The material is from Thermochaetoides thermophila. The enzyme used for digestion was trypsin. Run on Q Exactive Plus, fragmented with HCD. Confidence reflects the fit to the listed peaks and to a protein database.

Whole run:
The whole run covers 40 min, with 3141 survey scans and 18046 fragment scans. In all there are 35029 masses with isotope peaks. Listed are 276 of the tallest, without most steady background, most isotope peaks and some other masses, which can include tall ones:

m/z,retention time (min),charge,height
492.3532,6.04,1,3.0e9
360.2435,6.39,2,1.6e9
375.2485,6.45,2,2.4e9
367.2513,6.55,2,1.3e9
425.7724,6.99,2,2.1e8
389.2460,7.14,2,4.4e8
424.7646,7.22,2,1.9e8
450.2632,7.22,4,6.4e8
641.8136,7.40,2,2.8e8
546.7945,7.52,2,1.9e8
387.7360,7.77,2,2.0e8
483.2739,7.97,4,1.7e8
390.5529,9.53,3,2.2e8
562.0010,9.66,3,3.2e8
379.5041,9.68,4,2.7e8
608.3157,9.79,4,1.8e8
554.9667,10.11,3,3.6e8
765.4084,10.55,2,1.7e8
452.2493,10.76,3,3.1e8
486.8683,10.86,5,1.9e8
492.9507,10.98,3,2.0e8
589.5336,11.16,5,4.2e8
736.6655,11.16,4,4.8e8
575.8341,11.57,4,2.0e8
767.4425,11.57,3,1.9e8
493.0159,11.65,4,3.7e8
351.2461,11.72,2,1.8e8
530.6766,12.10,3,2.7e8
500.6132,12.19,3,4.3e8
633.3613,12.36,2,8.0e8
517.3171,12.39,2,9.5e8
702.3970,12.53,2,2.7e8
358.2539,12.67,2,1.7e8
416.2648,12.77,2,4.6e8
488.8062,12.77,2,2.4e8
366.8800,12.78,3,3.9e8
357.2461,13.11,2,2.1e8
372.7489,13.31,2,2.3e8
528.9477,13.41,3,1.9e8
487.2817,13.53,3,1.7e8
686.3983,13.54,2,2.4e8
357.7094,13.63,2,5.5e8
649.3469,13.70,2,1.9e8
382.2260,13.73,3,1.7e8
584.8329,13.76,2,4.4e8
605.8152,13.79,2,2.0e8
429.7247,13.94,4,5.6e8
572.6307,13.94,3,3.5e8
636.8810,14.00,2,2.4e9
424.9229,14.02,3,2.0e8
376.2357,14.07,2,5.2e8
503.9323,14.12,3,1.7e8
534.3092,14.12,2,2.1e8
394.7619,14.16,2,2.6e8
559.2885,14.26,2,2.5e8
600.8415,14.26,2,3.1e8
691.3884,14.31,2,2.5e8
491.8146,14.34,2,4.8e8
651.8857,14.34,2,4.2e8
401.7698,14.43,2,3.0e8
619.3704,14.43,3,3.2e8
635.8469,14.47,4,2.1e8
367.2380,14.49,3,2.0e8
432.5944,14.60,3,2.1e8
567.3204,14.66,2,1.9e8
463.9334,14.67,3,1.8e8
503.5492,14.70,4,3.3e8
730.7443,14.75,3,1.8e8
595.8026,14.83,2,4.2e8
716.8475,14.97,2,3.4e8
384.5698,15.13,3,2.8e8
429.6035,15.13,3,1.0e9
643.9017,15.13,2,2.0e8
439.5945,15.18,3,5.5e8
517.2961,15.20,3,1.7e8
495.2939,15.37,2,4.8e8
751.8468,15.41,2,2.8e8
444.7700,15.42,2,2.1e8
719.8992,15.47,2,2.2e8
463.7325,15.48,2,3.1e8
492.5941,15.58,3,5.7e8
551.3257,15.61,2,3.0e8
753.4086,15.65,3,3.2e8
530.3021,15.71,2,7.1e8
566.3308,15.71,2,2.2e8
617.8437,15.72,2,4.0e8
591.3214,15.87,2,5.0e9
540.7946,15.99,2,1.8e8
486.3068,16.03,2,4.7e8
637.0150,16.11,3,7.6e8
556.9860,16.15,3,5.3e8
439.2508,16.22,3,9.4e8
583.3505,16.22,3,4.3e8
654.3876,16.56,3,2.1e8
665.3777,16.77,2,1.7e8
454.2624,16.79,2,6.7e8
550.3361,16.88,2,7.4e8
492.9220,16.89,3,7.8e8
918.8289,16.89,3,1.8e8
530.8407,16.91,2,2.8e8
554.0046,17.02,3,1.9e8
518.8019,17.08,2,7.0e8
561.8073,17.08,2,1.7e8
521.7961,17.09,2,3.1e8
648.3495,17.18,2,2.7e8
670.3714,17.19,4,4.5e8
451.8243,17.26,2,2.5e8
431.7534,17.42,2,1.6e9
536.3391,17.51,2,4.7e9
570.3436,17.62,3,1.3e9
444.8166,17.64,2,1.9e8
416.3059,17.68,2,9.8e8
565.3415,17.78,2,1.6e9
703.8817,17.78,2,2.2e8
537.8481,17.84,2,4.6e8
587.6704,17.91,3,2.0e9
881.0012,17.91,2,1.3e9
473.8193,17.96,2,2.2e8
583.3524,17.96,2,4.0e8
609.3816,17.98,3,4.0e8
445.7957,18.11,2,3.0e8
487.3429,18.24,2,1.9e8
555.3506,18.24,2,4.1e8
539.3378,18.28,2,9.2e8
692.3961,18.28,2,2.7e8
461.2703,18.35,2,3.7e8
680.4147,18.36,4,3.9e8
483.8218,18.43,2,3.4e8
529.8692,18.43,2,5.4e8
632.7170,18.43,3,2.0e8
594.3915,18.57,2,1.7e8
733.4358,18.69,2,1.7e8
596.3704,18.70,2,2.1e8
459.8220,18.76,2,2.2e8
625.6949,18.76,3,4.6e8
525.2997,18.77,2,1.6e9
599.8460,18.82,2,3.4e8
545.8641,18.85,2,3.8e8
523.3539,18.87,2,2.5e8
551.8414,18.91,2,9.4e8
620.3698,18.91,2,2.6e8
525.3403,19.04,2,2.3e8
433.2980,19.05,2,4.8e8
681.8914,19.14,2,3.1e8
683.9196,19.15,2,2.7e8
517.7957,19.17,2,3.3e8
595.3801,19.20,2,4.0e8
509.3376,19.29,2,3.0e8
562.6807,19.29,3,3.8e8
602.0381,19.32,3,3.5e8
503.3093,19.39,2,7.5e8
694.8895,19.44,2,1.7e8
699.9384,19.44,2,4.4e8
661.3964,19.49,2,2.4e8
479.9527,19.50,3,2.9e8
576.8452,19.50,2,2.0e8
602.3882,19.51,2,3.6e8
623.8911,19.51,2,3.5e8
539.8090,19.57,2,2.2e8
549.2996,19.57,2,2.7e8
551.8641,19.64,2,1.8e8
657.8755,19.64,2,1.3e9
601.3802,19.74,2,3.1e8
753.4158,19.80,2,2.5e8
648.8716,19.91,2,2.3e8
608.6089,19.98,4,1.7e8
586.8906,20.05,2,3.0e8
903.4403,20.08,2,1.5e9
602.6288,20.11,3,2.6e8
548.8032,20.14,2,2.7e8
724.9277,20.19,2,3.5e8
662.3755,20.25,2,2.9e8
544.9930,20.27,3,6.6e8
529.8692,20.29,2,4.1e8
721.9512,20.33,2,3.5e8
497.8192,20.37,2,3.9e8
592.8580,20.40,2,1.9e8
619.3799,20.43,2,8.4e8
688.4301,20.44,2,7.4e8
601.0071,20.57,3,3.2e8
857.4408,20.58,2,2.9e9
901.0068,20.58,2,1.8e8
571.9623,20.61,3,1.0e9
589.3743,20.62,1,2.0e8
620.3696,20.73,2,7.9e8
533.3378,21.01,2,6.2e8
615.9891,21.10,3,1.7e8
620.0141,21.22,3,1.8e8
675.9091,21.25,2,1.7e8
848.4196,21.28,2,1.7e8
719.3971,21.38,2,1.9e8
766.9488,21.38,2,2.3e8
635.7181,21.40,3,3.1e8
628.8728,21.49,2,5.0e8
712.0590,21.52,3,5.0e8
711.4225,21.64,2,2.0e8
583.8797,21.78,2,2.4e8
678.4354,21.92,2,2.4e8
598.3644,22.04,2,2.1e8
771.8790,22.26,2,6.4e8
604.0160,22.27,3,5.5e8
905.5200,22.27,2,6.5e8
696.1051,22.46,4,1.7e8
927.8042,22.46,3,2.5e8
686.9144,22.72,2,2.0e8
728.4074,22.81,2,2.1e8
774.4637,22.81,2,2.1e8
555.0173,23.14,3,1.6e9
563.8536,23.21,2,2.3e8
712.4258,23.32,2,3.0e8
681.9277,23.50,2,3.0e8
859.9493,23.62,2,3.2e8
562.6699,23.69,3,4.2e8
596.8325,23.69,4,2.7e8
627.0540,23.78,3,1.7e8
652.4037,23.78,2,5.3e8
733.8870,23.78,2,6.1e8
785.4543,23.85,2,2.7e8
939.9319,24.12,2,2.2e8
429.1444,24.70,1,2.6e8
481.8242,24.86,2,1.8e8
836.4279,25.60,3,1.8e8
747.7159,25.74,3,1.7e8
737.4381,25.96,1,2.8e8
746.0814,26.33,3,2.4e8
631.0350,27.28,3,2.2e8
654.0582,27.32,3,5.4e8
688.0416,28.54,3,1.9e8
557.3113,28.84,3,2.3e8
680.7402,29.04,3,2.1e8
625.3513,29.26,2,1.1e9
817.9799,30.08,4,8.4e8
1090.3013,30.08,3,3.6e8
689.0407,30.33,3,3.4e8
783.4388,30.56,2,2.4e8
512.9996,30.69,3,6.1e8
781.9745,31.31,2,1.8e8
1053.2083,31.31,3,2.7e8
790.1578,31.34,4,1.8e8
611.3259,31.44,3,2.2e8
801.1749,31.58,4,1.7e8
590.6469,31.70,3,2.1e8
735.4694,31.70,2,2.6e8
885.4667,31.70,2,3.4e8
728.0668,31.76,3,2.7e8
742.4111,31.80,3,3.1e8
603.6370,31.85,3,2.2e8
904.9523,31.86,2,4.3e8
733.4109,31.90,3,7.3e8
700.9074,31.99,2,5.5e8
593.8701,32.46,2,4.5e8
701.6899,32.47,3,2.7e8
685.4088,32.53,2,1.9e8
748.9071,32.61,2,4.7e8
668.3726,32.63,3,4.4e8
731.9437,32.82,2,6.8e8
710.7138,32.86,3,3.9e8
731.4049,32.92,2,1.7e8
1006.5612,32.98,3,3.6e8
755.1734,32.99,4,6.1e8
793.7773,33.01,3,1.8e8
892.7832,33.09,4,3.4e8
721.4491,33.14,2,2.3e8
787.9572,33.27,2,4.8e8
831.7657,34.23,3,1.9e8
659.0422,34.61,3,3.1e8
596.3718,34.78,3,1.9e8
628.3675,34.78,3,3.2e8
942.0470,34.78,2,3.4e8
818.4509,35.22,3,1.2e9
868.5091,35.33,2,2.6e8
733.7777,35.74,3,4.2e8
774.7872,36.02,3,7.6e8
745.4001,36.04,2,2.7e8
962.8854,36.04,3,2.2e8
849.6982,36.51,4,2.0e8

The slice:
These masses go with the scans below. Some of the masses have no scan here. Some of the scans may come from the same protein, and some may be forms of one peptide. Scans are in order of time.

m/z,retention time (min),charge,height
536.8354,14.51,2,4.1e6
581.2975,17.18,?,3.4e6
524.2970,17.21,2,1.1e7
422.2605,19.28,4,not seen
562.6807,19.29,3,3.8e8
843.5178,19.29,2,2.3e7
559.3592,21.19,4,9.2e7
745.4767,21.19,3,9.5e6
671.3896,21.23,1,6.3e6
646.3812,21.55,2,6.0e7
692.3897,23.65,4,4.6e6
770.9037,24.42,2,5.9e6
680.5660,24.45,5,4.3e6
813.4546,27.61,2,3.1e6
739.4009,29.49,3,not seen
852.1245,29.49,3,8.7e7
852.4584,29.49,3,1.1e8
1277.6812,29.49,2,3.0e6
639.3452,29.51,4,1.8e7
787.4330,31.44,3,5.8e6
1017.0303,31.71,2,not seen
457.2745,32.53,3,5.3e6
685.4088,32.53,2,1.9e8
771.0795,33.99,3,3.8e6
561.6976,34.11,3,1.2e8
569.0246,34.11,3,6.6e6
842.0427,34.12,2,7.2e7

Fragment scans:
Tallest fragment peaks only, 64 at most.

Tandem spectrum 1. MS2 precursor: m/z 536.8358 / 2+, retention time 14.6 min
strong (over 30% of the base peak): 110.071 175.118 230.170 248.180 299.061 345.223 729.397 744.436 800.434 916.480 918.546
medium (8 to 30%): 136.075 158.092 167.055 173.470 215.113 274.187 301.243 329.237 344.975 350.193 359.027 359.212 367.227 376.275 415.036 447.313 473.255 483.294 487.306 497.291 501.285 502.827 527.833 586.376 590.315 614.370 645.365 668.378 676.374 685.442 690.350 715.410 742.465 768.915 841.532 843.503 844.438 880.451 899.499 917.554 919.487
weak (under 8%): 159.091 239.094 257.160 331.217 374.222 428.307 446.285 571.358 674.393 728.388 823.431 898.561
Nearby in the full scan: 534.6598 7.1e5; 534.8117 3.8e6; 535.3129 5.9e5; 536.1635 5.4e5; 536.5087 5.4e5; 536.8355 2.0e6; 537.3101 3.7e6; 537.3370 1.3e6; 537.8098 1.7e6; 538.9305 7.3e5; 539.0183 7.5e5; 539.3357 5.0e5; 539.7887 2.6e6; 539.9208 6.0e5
Peak annotations:
230.170,intact tag
175.118,y1
744.436,y8
742.465,b6
329.237,b1
645.365,y7
158.092,y1-NH3
301.243,a1
586.376,b4
841.532,b7
527.833,precursor-H2O²⁺
215.113,y2-NH3
685.442,b5
428.307,b2
898.561,b8
Assignment: (tmt)-VVGTVGVGR (prob. 0.99)
From: Formate dehydrogenase (FDH, G0SGU4, Chaetomium thermophilum)

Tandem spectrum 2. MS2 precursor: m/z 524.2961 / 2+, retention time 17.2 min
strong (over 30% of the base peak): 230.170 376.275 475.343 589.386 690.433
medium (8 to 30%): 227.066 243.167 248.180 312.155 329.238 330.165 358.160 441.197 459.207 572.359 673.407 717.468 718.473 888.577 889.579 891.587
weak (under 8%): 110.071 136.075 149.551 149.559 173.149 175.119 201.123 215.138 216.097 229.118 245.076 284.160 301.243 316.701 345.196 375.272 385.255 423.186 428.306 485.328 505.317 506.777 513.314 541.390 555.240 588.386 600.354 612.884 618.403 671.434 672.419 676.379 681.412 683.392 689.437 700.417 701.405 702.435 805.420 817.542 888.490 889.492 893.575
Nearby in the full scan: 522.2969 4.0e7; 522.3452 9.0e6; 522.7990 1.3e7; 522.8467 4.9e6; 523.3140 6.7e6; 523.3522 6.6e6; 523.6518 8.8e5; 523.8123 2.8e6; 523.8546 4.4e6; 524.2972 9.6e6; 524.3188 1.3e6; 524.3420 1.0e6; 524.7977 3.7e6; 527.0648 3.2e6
Peak annotations:
376.275,y1
589.386,y3
690.433,y4
475.343,y2
230.170,intact tag
227.066,b2-H2O
441.197,b4-H2O
330.165,a3
358.160,b3
673.407,y4-NH3
459.207,b4
572.359,y3-NH3
201.123,DL-CO internal
245.076,b2
216.097,TN internal
215.138,LT internal
672.419,y4-H2O
229.118,DL internal
555.240,b5-H2O
Assignment: (ac)-SDLTNVK(tmt) (prob. 0.99)
From: Uncharacterized protein (CTHT_0073750, G0SHX9, Chaetomium thermophilum)

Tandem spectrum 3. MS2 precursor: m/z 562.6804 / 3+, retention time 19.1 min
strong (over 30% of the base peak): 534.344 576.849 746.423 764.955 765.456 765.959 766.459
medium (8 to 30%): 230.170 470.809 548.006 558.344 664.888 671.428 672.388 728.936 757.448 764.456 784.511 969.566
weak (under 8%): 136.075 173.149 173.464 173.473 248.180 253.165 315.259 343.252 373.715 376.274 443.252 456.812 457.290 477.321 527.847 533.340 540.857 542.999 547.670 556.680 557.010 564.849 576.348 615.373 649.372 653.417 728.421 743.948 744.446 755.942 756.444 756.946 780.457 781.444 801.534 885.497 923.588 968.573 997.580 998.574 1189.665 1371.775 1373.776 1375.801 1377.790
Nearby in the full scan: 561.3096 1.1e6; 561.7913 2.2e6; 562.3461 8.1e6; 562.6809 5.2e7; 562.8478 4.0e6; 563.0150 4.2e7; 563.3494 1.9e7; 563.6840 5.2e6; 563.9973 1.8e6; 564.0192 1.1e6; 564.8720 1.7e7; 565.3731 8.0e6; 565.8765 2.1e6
Peak annotations:
576.849,b8²⁺
534.344,y3
746.423,y5
230.170,intact tag
671.428,b4
470.809,b6²⁺
558.344,b3
672.388,y10²⁺
784.511,b5
923.588,b6-NH3
373.715,y5²⁺
376.274,y1
343.252,b1
998.574,y7-NH3
315.259,a1
649.372,y4
557.010,precursor-NH3³⁺
885.497,y6-NH3
443.252,y6-NH3²⁺
556.680,precursor-H2O³⁺
653.417,b4-H2O
564.849,y8²⁺
477.321,y2
615.373,y9²⁺
Assignment: (tmt)-INTLIRPDGTK(tmt) (prob. 0.99)
From: 60S ribosomal protein L25-like protein (CTHT_0023650, G0S507, Chaetomium thermophilum)

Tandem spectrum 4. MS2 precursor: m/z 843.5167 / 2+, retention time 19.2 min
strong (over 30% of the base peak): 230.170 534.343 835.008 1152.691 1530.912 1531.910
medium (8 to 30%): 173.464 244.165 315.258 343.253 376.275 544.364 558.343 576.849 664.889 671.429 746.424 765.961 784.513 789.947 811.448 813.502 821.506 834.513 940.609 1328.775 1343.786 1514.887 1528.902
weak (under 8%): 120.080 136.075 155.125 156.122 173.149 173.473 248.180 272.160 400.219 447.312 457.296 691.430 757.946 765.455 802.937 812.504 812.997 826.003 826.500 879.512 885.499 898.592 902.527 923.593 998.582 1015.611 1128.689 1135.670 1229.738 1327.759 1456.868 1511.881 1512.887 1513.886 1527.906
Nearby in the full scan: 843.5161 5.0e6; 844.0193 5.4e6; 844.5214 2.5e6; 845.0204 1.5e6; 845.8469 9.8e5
Same neutral mass as scan 3, in a different charge state and at about the same time. The peaks in common include that scan's b1, b3, b4, b5, b8²⁺, y1, y3 and y5.
Peak annotations:
835.008,precursor-NH3²⁺
534.343,y3
1152.691,b8
230.170,intact tag
576.849,b8²⁺
746.424,y5
834.513,precursor-H2O²⁺
376.275,y1
343.253,b1
1343.786,y10
671.429,b4
784.513,b5
940.609,b6
315.258,a1
558.343,b3
457.296,b2
1135.670,b8-NH3
923.593,b6-NH3
1015.611,y7
1229.738,y9
885.499,y6-NH3
1128.689,y8
998.582,y7-NH3
902.527,y6
Assignment: (tmt)-INTLIRPDGTK(tmt) (prob. 0.99)
From: 60S ribosomal protein L25-like protein (CTHT_0023650, G0S507, Chaetomium thermophilum)

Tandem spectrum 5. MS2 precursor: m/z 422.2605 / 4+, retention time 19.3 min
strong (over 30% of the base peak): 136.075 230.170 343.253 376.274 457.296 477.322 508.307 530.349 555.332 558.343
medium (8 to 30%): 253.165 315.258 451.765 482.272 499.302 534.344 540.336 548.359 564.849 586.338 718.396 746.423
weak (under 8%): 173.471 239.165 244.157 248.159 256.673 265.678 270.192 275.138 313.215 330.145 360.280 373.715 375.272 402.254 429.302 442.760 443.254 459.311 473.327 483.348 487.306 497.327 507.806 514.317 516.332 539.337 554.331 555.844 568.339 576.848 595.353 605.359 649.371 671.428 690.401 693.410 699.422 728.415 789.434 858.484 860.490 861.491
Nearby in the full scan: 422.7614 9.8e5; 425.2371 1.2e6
The same neutral mass as scan 4, at another charge and at about the same time. The peaks in common include that scan's b1, b2, b3, b4, b8²⁺, y1, y3 and y5.
Peak annotations:
508.307,y7²⁺
343.253,b1
376.274,y1
477.322,y2
558.343,b3
457.296,b2
230.170,intact tag
530.349,a3
315.258,a1
746.423,y5
499.302,y7-H2O²⁺
534.344,y3
564.849,y8²⁺
540.336,b3-H2O
482.272,IRPD internal
451.765,y6²⁺
270.192,IR internal
442.760,y6-H2O²⁺
576.848,b8²⁺
459.311,y2-H2O
373.715,y5²⁺
649.371,y4
568.339,b8-NH3²⁺
516.332,y3-H2O
443.254,y6-NH3²⁺
728.415,y5-H2O
429.302,a2
239.165,y2²⁺
555.844,y8-H2O²⁺
605.359,b9²⁺
671.428,b4
Assignment: (tmt)-INTLIRPDGTK(tmt) (prob. 0.99)
From: 60S ribosomal protein L25-like protein (CTHT_0023650, G0S507, Chaetomium thermophilum)

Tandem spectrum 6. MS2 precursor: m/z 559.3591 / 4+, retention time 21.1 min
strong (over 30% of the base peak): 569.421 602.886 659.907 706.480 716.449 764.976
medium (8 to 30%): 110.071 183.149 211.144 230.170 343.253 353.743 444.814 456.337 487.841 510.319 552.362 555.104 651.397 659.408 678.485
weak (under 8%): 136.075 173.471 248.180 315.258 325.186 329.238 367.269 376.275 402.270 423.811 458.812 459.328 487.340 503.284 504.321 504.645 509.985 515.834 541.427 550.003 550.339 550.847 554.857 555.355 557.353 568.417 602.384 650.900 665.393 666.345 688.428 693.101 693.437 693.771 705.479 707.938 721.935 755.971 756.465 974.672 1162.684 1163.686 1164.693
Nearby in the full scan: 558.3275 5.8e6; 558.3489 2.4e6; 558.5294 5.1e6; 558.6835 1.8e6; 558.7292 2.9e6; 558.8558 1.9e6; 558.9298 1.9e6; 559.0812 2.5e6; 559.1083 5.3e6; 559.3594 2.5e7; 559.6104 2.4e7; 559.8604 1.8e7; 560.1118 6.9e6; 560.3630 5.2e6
Peak annotations:
659.907,y8²⁺
569.421,b3
706.480,b4
602.886,y7²⁺
716.449,y9²⁺
764.976,y10²⁺
487.841,y5²⁺
110.071,immonium H
353.743,b4²⁺
456.337,b2
552.362,y6²⁺
510.319,y10³⁺
183.149,PL-CO internal
678.485,a4
651.397,y8-NH3²⁺
230.170,intact tag
211.144,PL internal
555.104,precursor-NH3⁴⁺
343.253,b1
555.355,precursor-NH3⁴⁺+i
650.900,y8-H2O²⁺
376.275,y1
325.186,PLN internal
458.812,b6²⁺
515.834,b7²⁺
402.270,b5²⁺
707.938,y9-NH3²⁺
423.811,y3²⁺
541.427,a3
554.857,precursor-H2O⁴⁺
756.465,y10-NH3²⁺
974.672,y5
367.269,y2²⁺
557.353,b8-H2O²⁺
315.258,a1
459.328,y4²⁺
755.971,y10-H2O²⁺
Assignment: (tmt)-IIIHPLNTEGALK(tmt)K(tmt) (prob. 0.99)
From: 60S ribosomal protein L25-like protein (CTHT_0023650, G0S507, Chaetomium thermophilum)

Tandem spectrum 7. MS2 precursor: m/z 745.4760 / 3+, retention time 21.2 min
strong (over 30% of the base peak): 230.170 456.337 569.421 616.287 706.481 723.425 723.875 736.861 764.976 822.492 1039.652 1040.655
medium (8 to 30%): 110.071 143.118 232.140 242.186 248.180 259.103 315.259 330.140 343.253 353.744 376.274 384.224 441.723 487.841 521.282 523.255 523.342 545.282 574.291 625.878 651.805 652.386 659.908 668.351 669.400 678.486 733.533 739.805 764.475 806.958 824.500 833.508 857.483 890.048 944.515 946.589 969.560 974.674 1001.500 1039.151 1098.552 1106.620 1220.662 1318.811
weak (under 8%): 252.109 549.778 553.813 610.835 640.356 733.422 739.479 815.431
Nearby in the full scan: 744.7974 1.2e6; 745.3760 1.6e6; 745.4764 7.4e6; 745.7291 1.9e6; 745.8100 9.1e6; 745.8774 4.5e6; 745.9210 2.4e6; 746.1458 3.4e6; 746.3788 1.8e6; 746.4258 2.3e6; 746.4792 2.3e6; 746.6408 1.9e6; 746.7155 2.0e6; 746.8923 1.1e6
Same neutral mass as scan 6, in a different charge state and at about the same time. The peaks in common include that scan's b3, b4, b4²⁺, y1, y5, y5²⁺, y8²⁺ and y10²⁺.
Peak annotations:
764.976,y10²⁺
569.421,b3
706.481,b4
230.170,intact tag
456.337,b2
343.253,b1
833.508,y11²⁺
376.274,y1
739.805,precursor-NH3³⁺
110.071,immonium H
946.589,y13²⁺
824.500,y11-H2O²⁺
487.841,y5²⁺
974.674,y5
315.259,a1
659.908,y8²⁺
890.048,y12²⁺
678.486,a4
353.744,b4²⁺
733.533,y2
1318.811,y8
739.479,precursor-H2O³⁺
Assignment: (tmt)-IIIHPLNTEGALK(tmt)K(tmt) (prob. 0.99)
From: 60S ribosomal protein L25-like protein (CTHT_0023650, G0S507, Chaetomium thermophilum)

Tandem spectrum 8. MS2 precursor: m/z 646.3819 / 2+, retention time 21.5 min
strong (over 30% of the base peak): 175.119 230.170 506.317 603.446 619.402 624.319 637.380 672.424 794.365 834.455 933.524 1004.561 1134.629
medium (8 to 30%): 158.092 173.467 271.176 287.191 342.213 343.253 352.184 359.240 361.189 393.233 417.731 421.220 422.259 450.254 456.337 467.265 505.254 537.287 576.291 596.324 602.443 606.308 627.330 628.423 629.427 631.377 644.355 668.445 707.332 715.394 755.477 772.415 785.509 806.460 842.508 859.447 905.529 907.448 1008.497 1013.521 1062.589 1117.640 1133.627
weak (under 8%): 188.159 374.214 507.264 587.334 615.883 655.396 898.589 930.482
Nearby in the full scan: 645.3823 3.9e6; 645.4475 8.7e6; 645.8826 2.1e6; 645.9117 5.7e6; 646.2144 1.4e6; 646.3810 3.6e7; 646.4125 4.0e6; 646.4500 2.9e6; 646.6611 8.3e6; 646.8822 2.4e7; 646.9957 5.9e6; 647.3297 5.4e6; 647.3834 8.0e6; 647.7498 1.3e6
Peak annotations:
834.455,b6
230.170,intact tag
175.119,y1
624.319,b4
1004.561,b8
933.524,b7
637.380,precursor-H2O²⁺
842.508,y8
668.445,y6
606.308,b4-H2O
1117.640,b9
271.176,y2-NH3
450.254,b2
806.460,a6
287.191,b1
537.287,b3
342.213,y3-NH3
422.259,a2
755.477,y7
158.092,y1-NH3
596.324,a4
905.529,a7
359.240,y3
Assignment: (tmt)-GYSSPIVALR (prob. 0.99)
From: homoisocitrate dehydrogenase (CTHT_0055150, G0SBX6, Chaetomium thermophilum)

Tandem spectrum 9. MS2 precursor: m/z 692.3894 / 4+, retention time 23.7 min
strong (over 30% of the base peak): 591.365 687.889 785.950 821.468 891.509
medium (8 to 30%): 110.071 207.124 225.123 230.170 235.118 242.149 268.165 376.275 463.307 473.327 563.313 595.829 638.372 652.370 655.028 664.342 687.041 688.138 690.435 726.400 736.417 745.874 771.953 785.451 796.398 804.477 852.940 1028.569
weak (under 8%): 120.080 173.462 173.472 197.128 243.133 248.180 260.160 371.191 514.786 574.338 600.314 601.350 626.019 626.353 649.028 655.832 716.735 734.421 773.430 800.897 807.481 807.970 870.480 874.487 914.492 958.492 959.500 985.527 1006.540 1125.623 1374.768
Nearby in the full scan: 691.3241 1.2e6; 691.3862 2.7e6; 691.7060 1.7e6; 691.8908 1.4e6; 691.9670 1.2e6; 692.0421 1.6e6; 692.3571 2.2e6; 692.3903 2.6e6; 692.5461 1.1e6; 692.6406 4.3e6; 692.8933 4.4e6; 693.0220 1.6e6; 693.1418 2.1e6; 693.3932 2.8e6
Peak annotations:
687.889,b10²⁺
821.468,b13²⁺
785.950,b12²⁺
591.365,y3
891.509,y6
688.138,precursor-NH3⁴⁺
804.477,y5
463.307,y2
652.370,b9²⁺
376.275,y1
563.313,y8²⁺
230.170,intact tag
690.435,y4
235.118,PH internal
736.417,b11²⁺
595.829,b8²⁺
242.149,GIA internal
110.071,immonium H
207.124,PH-CO internal
655.028,b16³⁺
268.165,APV internal
1028.569,y7
626.353,b15³⁺+i
1374.768,b10
514.786,y7²⁺
574.338,y3-NH3
1125.623,y8
626.019,b15³⁺
120.080,immonium F
197.128,PV internal
874.487,y6-NH3
Assignment: (tmt)-NERPFFLGIAPVAPHSNVQSK(tmt) (prob. 0.99)
From: Arylsulfatase (CTHT_0047660, G0SAT2, Chaetomium thermophilum)

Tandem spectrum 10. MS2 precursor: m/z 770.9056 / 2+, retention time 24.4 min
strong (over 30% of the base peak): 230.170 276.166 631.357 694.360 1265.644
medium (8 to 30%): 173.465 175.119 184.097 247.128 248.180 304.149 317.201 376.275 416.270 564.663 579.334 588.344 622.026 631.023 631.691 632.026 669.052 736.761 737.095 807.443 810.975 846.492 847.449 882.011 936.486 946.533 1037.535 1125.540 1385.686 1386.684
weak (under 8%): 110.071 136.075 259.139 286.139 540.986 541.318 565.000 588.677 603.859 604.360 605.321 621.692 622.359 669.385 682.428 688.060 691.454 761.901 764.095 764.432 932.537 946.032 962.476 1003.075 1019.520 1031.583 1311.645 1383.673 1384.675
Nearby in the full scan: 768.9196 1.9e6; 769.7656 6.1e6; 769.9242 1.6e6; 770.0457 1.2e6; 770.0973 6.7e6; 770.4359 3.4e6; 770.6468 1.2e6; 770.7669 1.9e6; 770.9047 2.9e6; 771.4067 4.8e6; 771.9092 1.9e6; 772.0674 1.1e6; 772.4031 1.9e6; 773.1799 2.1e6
Peak annotations:
276.166,y2
1265.644,b9
694.360,b4
230.170,intact tag
847.449,y7
936.486,b6
175.119,y1
807.443,b5
317.201,b1
416.270,b2
1037.535,b7
1125.540,y9
579.334,b3
605.321,y5
761.901,precursor-H2O²⁺
962.476,y8
136.075,immonium Y
259.139,y2-NH3
1019.520,b7-H2O
Assignment: (tmt)-SVYDLETLDTR (prob. 0.99)
From: Putative glycerol transporter protein (CTHT_0060740, G0SF43, Chaetomium thermophilum)

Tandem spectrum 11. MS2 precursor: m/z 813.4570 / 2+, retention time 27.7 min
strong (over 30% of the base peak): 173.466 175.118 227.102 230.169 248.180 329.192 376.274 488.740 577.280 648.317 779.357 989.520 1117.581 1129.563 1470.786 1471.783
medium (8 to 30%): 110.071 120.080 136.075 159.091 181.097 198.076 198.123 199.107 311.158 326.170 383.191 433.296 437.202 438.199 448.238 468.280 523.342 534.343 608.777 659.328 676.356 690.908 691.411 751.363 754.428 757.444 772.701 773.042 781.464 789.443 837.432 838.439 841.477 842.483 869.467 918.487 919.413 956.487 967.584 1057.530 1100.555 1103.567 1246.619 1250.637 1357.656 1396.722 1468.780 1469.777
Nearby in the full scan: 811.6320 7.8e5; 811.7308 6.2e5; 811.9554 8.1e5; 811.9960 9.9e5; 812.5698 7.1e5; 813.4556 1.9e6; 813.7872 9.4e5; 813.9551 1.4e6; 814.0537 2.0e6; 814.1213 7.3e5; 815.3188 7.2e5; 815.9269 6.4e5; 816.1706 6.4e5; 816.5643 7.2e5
Peak annotations:
230.169,intact tag
376.274,y1
757.444,y4
869.467,b9
659.328,b7
523.342,y2
956.487,b10
842.483,a9+i
120.080,immonium F
841.477,a9
1250.637,b12
967.584,y6
1103.567,b11
Assignment: (tmt)-GGGGSGGPISFFK(tmt) (prob. 0.90)
From: Putative glycerol transporter protein (CTHT_0060740, G0SF43, Chaetomium thermophilum)

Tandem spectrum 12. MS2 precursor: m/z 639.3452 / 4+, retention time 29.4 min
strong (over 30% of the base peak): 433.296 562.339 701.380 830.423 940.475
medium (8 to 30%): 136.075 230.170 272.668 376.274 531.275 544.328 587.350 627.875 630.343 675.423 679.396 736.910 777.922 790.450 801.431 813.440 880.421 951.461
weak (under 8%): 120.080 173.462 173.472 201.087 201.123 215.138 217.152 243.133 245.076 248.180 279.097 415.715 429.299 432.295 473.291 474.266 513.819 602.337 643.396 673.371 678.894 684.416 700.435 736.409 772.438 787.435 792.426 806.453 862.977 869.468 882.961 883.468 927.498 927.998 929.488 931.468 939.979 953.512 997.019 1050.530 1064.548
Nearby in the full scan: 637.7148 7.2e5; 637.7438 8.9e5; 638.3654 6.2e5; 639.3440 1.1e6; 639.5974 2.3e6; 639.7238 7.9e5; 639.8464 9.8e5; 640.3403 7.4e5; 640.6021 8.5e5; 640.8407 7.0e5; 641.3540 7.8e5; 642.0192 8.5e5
Peak annotations:
940.475,b12²⁺
433.296,y2
830.423,b5
562.339,y3
701.380,b4
801.431,b10²⁺
630.343,b3
679.396,b8²⁺
736.910,b9²⁺
376.274,y1
531.275,b2
230.170,intact tag
675.423,y4
544.328,y3-H2O
136.075,immonium Y
813.440,y10²⁺
790.450,y5
272.668,y3-H2O²⁺
777.922,y9²⁺
997.019,b13²⁺
929.488,b6
883.468,b11²⁺+i
862.977,y11²⁺
927.998,y12²⁺+i
673.371,AK(tmt)DE internal
201.087,AE internal
245.076,DE internal
772.438,y5-H2O
931.468,b12-H2O²⁺
279.097,YD internal
882.961,b11²⁺
602.337,K(tmt)DE internal
243.133,LE internal
953.512,y6
429.299,AK(tmt) internal
215.138,LE-CO internal
473.291,K(tmt)D internal
927.498,y12²⁺
217.152,y2²⁺
1064.548,y7-H2O
643.396,VAK(tmt)D internal
792.426,b10-H2O²⁺
Assignment: (tmt)-WDVAEVAK(tmt)DEYDLEGK(tmt) (prob. 0.99)
From: Formate dehydrogenase (FDH, G0SGU4, Chaetomium thermophilum)

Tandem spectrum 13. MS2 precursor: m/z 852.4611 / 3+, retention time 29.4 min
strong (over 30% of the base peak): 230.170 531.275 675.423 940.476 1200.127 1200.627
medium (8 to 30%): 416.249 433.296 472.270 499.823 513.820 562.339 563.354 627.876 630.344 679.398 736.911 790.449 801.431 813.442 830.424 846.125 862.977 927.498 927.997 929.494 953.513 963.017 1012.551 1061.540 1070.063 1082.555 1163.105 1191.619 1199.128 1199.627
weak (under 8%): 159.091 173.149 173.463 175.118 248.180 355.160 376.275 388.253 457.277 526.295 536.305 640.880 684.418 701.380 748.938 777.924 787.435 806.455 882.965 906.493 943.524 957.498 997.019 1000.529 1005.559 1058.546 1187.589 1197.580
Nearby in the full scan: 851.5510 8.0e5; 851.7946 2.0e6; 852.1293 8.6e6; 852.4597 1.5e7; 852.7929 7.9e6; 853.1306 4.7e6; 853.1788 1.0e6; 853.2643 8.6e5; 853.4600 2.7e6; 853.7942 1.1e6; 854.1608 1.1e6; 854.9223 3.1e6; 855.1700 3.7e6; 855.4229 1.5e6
Peak annotations:
230.170,intact tag
531.275,b2
940.476,b12²⁺
675.423,y4
736.911,b9²⁺
433.296,y2
1012.551,y14²⁺
830.424,b5
846.125,precursor-H2O³⁺
801.431,b10²⁺
1082.555,y7
1061.540,b14²⁺
963.017,y13²⁺
1070.063,y15²⁺
630.344,b3
927.997,y12²⁺+i
862.977,y11²⁺
953.513,y6
679.398,b8²⁺
790.449,y5
416.249,b1
562.339,y3
813.442,y10²⁺
929.494,b6
927.498,y12²⁺
376.275,y1
701.380,b4
1197.580,y8
777.924,y9²⁺
882.965,b11²⁺
997.019,b13²⁺
159.091,immonium W
388.253,a1
1000.529,b7
Assignment: (tmt)-WDVAEVAK(tmt)DEYDLEGK(tmt) isolated at M+1 (prob. 0.99)
From: Formate dehydrogenase (FDH, G0SGU4, Chaetomium thermophilum)

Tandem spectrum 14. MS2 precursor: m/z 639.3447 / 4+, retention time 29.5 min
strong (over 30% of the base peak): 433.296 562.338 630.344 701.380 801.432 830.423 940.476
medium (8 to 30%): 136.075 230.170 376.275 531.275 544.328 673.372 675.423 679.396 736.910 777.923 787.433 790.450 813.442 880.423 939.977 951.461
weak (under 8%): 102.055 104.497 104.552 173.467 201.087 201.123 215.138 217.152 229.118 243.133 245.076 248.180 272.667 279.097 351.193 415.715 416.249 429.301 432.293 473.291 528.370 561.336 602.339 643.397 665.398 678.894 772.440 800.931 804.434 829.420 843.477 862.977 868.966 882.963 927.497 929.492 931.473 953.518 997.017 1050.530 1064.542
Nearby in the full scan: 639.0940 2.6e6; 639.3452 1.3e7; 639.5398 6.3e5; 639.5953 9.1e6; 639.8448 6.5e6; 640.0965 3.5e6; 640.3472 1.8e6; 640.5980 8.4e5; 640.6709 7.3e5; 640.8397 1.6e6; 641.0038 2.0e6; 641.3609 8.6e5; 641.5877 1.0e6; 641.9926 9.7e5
The same precursor as scan 12 and at about the same time. The peaks in common include scan 12's y3, y4, y5, y6, y9²⁺, y10²⁺, y11²⁺ and y12²⁺.
Peak annotations:
433.296,y2
940.476,b12²⁺
562.338,y3
830.423,b5
801.432,b10²⁺
701.380,b4
630.344,b3
679.396,b8²⁺
531.275,b2
736.910,b9²⁺
675.423,y4
544.328,y3-H2O
376.275,y1
813.442,y10²⁺
790.450,y5
230.170,intact tag
136.075,immonium Y
673.372,AK(tmt)DE internal
777.923,y9²⁺
201.123,EV-CO internal
882.963,b11²⁺
929.492,b6
272.667,y3-H2O²⁺
862.977,y11²⁺
997.017,b13²⁺
772.440,y5-H2O
102.055,immonium E
245.076,DE internal
953.518,y6
931.473,b12-H2O²⁺
201.087,AE internal
473.291,K(tmt)D internal
243.133,LE internal
429.301,AK(tmt) internal
279.097,YD internal
804.434,y10-H2O²⁺
416.249,b1
643.397,VAK(tmt)D internal
927.497,y12²⁺
229.118,EV internal
215.138,LE-CO internal
217.152,y2²⁺
528.370,VAK(tmt) internal
1064.542,y7-H2O
Assignment: (tmt)-WDVAEVAK(tmt)DEYDLEGK(tmt) (prob. 0.99)
From: Formate dehydrogenase (FDH, G0SGU4, Chaetomium thermophilum)

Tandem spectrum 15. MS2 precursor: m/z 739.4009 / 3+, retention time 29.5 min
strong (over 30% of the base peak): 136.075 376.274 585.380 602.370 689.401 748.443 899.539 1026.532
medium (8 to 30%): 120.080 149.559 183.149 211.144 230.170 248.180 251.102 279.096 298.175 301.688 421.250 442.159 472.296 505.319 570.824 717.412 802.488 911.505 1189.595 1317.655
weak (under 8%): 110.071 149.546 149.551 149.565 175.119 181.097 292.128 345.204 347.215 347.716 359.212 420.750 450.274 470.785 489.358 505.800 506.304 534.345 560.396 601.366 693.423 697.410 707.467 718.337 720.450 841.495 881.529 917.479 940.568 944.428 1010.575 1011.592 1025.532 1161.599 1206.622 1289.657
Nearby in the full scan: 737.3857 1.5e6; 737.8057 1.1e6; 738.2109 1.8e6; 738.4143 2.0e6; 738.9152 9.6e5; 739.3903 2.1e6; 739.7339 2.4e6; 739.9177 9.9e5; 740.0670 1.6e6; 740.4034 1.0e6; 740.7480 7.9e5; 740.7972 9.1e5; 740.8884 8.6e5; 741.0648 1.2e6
Peak annotations:
1026.532,b6
602.370,y3
899.539,y6
136.075,immonium Y
689.401,y4
748.443,b4
585.380,b3
376.274,y1
1317.655,b8
230.170,intact tag
1189.595,b7
183.149,PL-CO internal
911.505,b5
298.175,PLS internal
211.144,PL internal
279.096,YD internal
301.688,y3²⁺
472.296,b2
802.488,y5
505.319,y2
251.102,YD-CO internal
442.159,YYD internal
292.128,YQ internal
359.212,b1
1289.657,a8
345.204,y4²⁺
1161.599,a7
450.274,y6²⁺
1010.575,y7-NH3
881.529,y6-H2O
720.450,a4
Assignment: (tmt)-ELLYYDYQPLSPEK(tmt) (prob. 0.99)
From: Formate dehydrogenase (FDH, G0SGU4, Chaetomium thermophilum)

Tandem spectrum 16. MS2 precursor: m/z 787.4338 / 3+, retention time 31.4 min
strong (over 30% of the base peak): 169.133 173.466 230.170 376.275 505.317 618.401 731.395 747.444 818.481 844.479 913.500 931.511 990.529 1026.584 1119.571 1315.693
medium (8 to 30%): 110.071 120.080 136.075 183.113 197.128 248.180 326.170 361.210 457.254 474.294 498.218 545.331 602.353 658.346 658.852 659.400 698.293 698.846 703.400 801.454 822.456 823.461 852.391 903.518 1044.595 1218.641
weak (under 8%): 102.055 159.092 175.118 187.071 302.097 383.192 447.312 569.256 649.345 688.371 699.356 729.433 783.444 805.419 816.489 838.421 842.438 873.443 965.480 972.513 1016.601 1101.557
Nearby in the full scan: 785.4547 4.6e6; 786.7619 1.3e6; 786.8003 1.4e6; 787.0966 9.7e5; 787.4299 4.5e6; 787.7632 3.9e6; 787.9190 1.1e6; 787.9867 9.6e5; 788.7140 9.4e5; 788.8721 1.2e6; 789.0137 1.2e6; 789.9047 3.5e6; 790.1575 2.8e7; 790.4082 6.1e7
Peak annotations:
913.500,b7-H2O
931.511,b7
731.395,b5
376.275,y1
505.317,y2
1315.693,y10
1026.584,b8-H2O
618.401,y3
990.529,y7
169.133,PV-CO internal
230.170,intact tag
844.479,b6
1119.571,y8
747.444,y4
818.481,y5
197.128,PV internal
1044.595,b8
545.331,b3
498.218,PVEGD internal
326.170,PVE internal
602.353,b4
801.454,y5-NH3
658.852,y10²⁺+i
474.294,b2
658.346,y10²⁺
361.210,b1
703.400,a5
1218.641,y9
903.518,a7
1016.601,a8
1101.557,y8-H2O
569.256,PVEGDA internal
187.071,GE internal
729.433,y4-H2O
816.489,a6
102.055,immonium E
302.097,EGD internal
649.345,y10-H2O²⁺
383.192,PVEG internal
972.513,y7-H2O
Assignment: (tmt)-MLAGELSIPVEGDAELEK(tmt) isolated at M+1 (prob. 0.99)
From: Uncharacterized protein (CTHT_0073750, G0SHX9, Chaetomium thermophilum)

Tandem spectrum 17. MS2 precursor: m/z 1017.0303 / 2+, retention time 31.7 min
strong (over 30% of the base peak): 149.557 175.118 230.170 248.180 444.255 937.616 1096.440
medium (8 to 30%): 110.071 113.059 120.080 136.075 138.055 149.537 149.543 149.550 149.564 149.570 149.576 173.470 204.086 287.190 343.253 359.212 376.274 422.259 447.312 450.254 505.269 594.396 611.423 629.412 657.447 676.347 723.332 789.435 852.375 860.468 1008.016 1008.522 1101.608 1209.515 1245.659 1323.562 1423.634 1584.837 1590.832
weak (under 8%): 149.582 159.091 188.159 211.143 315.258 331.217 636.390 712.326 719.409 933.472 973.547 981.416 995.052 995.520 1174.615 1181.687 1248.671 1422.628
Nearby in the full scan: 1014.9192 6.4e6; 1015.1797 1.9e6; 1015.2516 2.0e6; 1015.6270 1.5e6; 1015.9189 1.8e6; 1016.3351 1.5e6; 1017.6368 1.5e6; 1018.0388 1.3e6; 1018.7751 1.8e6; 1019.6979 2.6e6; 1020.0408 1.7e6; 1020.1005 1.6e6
Peak annotations:
230.170,intact tag
1096.440,b7
937.616,y8
175.118,y1
1008.522,precursor-NH3²⁺
611.423,y5
1323.562,b9
359.212,b1
852.375,b5
1008.016,precursor-H2O²⁺
120.080,immonium F
1423.634,b10+i
1209.515,b8
723.332,b4
594.396,y5-NH3
1422.628,b10
331.217,a1
981.416,b6
1181.687,y10
Assignment: (tmt)-EC(cam)GFEEDINVPLIIR (prob. 0.99)
From: Arylsulfatase (CTHT_0047660, G0SAT2, Chaetomium thermophilum)

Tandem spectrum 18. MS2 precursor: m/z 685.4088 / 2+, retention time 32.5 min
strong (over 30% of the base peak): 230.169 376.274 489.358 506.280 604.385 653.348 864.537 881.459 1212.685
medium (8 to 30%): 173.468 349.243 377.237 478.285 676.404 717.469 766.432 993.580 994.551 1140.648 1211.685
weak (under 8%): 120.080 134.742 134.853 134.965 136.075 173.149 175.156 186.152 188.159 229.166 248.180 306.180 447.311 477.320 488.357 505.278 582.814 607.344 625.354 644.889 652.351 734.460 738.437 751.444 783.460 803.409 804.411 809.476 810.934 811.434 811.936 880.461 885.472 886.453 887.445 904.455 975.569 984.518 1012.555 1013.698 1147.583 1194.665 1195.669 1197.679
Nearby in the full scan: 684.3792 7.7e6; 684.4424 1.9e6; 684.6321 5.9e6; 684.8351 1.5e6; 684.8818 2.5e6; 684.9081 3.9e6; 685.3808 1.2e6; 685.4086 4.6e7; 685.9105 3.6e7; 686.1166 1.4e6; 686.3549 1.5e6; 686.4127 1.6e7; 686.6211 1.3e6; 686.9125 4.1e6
Peak annotations:
881.459,b5
489.358,y2
230.169,intact tag
506.280,b2
376.274,y1
864.537,y5
653.348,b3
604.385,y3
993.580,y6
766.432,b4
377.237,b1
717.469,y4
994.551,b6
349.243,a1
676.404,precursor-H2O²⁺
478.285,a2
625.354,a3
738.437,a4
975.569,y6-H2O
120.080,immonium F
Assignment: (tmt)-FEFIDLK(tmt) (prob. 0.99)
From: homoisocitrate dehydrogenase (CTHT_0055150, G0SBX6, Chaetomium thermophilum)

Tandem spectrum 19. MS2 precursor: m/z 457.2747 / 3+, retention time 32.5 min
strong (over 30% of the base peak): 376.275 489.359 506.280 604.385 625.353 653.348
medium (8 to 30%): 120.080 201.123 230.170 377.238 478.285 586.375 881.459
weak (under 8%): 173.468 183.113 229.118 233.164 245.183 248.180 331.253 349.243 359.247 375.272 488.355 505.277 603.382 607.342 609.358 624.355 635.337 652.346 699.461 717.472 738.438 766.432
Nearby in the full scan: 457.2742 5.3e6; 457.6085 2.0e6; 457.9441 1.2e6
The same neutral mass as scan 18, in a different charge state and at about the same time. The peaks in common include scan 18's b2, b3, b4, b5, y1, y2, y3 and y4.
Peak annotations:
506.280,b2
653.348,b3
376.275,y1
604.385,y3
489.359,y2
625.353,a3
120.080,immonium F
881.459,b5
230.170,intact tag
478.285,a2
377.238,b1
201.123,ID-CO internal
586.375,y3-H2O
766.432,b4
349.243,a1
229.118,ID internal
738.438,a4
635.337,b3-H2O
717.472,y4
245.183,y2²⁺
359.247,y1-NH3
699.461,y4-H2O
Assignment: (tmt)-FEFIDLK(tmt) (prob. 0.99)
From: homoisocitrate dehydrogenase (CTHT_0055150, G0SBX6, Chaetomium thermophilum)

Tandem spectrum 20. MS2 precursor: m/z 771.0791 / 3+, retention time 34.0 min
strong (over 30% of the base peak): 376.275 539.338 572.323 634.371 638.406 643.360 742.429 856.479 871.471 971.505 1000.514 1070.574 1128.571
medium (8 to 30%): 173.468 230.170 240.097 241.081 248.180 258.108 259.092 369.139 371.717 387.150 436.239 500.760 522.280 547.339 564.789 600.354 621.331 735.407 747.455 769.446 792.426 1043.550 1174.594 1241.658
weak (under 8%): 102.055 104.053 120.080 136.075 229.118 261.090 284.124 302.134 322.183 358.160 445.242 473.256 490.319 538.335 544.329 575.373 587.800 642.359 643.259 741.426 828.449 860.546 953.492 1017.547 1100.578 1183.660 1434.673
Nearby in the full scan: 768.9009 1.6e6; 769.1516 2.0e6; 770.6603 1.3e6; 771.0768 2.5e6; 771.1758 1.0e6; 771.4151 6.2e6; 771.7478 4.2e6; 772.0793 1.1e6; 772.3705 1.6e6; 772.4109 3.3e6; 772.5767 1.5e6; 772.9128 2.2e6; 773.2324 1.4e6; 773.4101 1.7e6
Peak annotations:
742.429,b6
539.338,y2
643.360,b5
638.406,y3
871.471,b7
1128.571,b9
376.275,y1
971.505,y6
1070.574,y7
1000.514,b8
572.323,b4
856.479,y5
230.170,intact tag
769.446,y4
259.092,EE internal
387.150,EEQ internal
258.108,EQ internal
240.097,EQ-H2O internal
1241.658,b10
369.139,EEQ-H2O internal
241.081,EE-H2O internal
229.118,VE internal
1183.660,y8
136.075,immonium Y
102.055,immonium E
358.160,VEE internal
1100.578,a9
544.329,a4
104.053,immonium M
953.492,y6-H2O
473.256,b3
284.124,VDS-H2O internal
302.134,VDS internal
Assignment: (tmt)-DAGVAVEEQIVDSMVYK(tmt) (prob. 0.99)
From: homoisocitrate dehydrogenase (CTHT_0055150, G0SBX6, Chaetomium thermophilum)

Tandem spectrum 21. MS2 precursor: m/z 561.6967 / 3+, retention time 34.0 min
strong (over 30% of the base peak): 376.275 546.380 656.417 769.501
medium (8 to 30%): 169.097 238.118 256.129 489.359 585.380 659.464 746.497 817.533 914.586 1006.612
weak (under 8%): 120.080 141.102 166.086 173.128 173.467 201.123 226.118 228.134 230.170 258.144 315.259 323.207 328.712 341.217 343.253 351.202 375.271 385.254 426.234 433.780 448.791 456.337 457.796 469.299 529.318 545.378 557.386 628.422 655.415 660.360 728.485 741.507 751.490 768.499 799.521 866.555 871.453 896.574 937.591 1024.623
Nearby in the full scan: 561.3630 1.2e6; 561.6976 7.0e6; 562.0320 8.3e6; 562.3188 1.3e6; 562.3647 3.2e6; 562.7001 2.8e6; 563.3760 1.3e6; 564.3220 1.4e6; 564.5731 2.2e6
Peak annotations:
769.501,b5
546.380,y3
656.417,b4
376.275,y1
238.118,PAS-H2O internal
746.497,y5
489.359,y2
585.380,b3
659.464,y4
256.129,PAS internal
1006.612,b8-H2O
169.097,PA internal
817.533,y6
914.586,y7
741.507,a5
457.796,y7²⁺
141.102,PA-CO internal
937.591,b7
1024.623,b8
230.170,intact tag
173.128,SL-CO internal
343.253,b1
456.337,b2
628.422,a4
751.490,b5-H2O
448.791,y7-H2O²⁺
201.123,SL internal
426.234,PASLG internal
728.485,y5-H2O
258.144,SLG internal
896.574,y7-H2O
315.259,a1
799.521,y6-H2O
866.555,b6
557.386,a3
Assignment: (tmt)-ILEALPASLGLK(tmt) (prob. 0.99)
From: homoisocitrate dehydrogenase (CTHT_0055150, G0SBX6, Chaetomium thermophilum)

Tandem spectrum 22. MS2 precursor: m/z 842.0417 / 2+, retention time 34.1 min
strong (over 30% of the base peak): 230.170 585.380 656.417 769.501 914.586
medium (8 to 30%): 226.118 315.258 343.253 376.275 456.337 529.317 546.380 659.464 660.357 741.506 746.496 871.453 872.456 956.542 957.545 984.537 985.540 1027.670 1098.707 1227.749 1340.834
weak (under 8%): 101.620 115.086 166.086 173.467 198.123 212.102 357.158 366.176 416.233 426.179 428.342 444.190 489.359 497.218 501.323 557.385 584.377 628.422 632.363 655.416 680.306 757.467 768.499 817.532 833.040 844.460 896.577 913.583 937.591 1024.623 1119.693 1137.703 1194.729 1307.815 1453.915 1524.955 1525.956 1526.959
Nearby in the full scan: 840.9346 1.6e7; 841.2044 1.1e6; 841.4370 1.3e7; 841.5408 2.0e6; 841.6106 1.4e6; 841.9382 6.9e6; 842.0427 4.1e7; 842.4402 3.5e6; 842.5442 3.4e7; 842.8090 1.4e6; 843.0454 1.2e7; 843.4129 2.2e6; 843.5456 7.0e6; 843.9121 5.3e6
Same neutral mass as scan 21, at another charge and at about the same time. Shared peaks include that scan's b8, y1, y2, y3, y4, y5, y6 and y7.
Peak annotations:
914.586,y7
769.501,b5
656.417,b4
585.380,b3
230.170,intact tag
343.253,b1
546.380,y3
376.275,y1
456.337,b2
1027.670,y8
1340.834,y11
315.258,a1
1098.707,y9
746.496,y5
1227.749,y10
741.506,a5
659.464,y4
489.359,y2
833.040,precursor-H2O²⁺
817.532,y6
937.591,b7
628.422,a4
1024.623,b8
557.385,a3
1194.729,b10
896.577,y7-H2O
1137.703,b9
1307.815,b11
428.342,a2
1119.693,b9-H2O
Assignment: (tmt)-ILEALPASLGLK(tmt) (prob. 0.99)
From: homoisocitrate dehydrogenase (CTHT_0055150, G0SBX6, Chaetomium thermophilum)

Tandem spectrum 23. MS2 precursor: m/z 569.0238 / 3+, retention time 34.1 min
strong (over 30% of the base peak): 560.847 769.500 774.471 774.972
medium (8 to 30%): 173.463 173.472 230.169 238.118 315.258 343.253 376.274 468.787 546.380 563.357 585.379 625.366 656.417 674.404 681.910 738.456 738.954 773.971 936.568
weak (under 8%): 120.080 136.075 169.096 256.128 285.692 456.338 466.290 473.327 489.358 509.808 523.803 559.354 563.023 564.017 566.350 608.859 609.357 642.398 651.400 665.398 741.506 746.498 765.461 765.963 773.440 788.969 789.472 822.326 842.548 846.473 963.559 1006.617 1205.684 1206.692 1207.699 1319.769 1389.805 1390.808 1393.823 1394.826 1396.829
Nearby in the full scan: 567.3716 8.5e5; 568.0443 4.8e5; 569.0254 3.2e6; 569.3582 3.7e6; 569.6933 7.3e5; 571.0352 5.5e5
Peak annotations: no assignments
Assignment: no peptide assigned

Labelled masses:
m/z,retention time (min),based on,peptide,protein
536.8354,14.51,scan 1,(tmt)-VVGTVGVGR,FDH
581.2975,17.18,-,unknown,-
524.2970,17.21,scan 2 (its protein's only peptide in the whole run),(ac)-SDLTNVK(tmt),Uncharacterized protein (G0SHX9) (rests on one peptide)
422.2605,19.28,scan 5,(tmt)-INTLIRPDGTK(tmt),60S ribosomal protein L25-like protein (G0S507)
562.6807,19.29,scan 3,(tmt)-INTLIRPDGTK(tmt),60S ribosomal protein L25-like protein (G0S507)
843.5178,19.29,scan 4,(tmt)-INTLIRPDGTK(tmt),60S ribosomal protein L25-like protein (G0S507)
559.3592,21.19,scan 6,(tmt)-IIIHPLNTEGALK(tmt)K(tmt),60S ribosomal protein L25-like protein (G0S507)
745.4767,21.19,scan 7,(tmt)-IIIHPLNTEGALK(tmt)K(tmt),60S ribosomal protein L25-like protein (G0S507)
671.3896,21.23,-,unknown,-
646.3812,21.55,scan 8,(tmt)-GYSSPIVALR,homoisocitrate dehydrogenase (G0SBX6)
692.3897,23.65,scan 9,(tmt)-NERPFFLGIAPVAPHSNVQSK(tmt),Arylsulfatase (G0SAT2)
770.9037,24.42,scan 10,(tmt)-SVYDLETLDTR,Putative glycerol transporter protein (G0SF43)
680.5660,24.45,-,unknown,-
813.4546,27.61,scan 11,(tmt)-GGGGSGGPISFFK(tmt),Putative glycerol transporter protein (G0SF43)
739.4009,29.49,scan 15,(tmt)-ELLYYDYQPLSPEK(tmt),FDH
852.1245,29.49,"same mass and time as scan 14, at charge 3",(tmt)-WDVAEVAK(tmt)DEYDLEGK(tmt),FDH
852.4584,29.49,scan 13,(tmt)-WDVAEVAK(tmt)DEYDLEGK(tmt) isolated at M+1,FDH
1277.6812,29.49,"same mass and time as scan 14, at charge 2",(tmt)-WDVAEVAK(tmt)DEYDLEGK(tmt),FDH
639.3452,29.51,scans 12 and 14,(tmt)-WDVAEVAK(tmt)DEYDLEGK(tmt),FDH
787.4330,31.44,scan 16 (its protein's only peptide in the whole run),(tmt)-MLAGELSIPVEGDAELEK(tmt) isolated at M+1,Uncharacterized protein (G0SHX9) (rests on one peptide)
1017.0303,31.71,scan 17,(tmt)-EC(cam)GFEEDINVPLIIR,Arylsulfatase (G0SAT2)
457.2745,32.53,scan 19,(tmt)-FEFIDLK(tmt),homoisocitrate dehydrogenase (G0SBX6)
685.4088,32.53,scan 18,(tmt)-FEFIDLK(tmt),homoisocitrate dehydrogenase (G0SBX6)
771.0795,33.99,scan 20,(tmt)-DAGVAVEEQIVDSMVYK(tmt),homoisocitrate dehydrogenase (G0SBX6)
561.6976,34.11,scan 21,(tmt)-ILEALPASLGLK(tmt),homoisocitrate dehydrogenase (G0SBX6)
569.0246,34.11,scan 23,unknown,-
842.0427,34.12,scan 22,(tmt)-ILEALPASLGLK(tmt),homoisocitrate dehydrogenase (G0SBX6)

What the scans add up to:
- Scans 1, 12, 13, 14 and 15: 3 peptides of Formate dehydrogenase (FDH, G0SGU4, Chaetomium thermophilum). These scans cover residues 151-175 and 191-204 of its 370 residues.
- Scans 2 and 16: 2 peptides of Uncharacterized protein (CTHT_0073750, G0SHX9, Chaetomium thermophilum). These scans cover residues 2-8 and 79-96 of its 266 residues.
- Scans 3, 4, 5, 6 and 7: 2 peptides of 60S ribosomal protein L25-like protein (CTHT_0023650, G0S507, Chaetomium thermophilum). These scans cover residues 75-88 and 123-133 of its 156 residues.
- Scans 8, 18, 19, 20, 21 and 22: 4 peptides of homoisocitrate dehydrogenase (CTHT_0055150, G0SBX6, Chaetomium thermophilum). These scans cover residues 28-46, 88-97 and 220-236 of its 359 residues.
- Scans 9 and 17: 2 peptides of Arylsulfatase (CTHT_0047660, G0SAT2, Chaetomium thermophilum). These scans cover residues 238-258 and 385-399 of its 630 residues.
- Scans 10 and 11: 2 peptides of Putative glycerol transporter protein (CTHT_0060740, G0SF43, Chaetomium thermophilum). These scans cover residues 524-547 of its 1194 residues.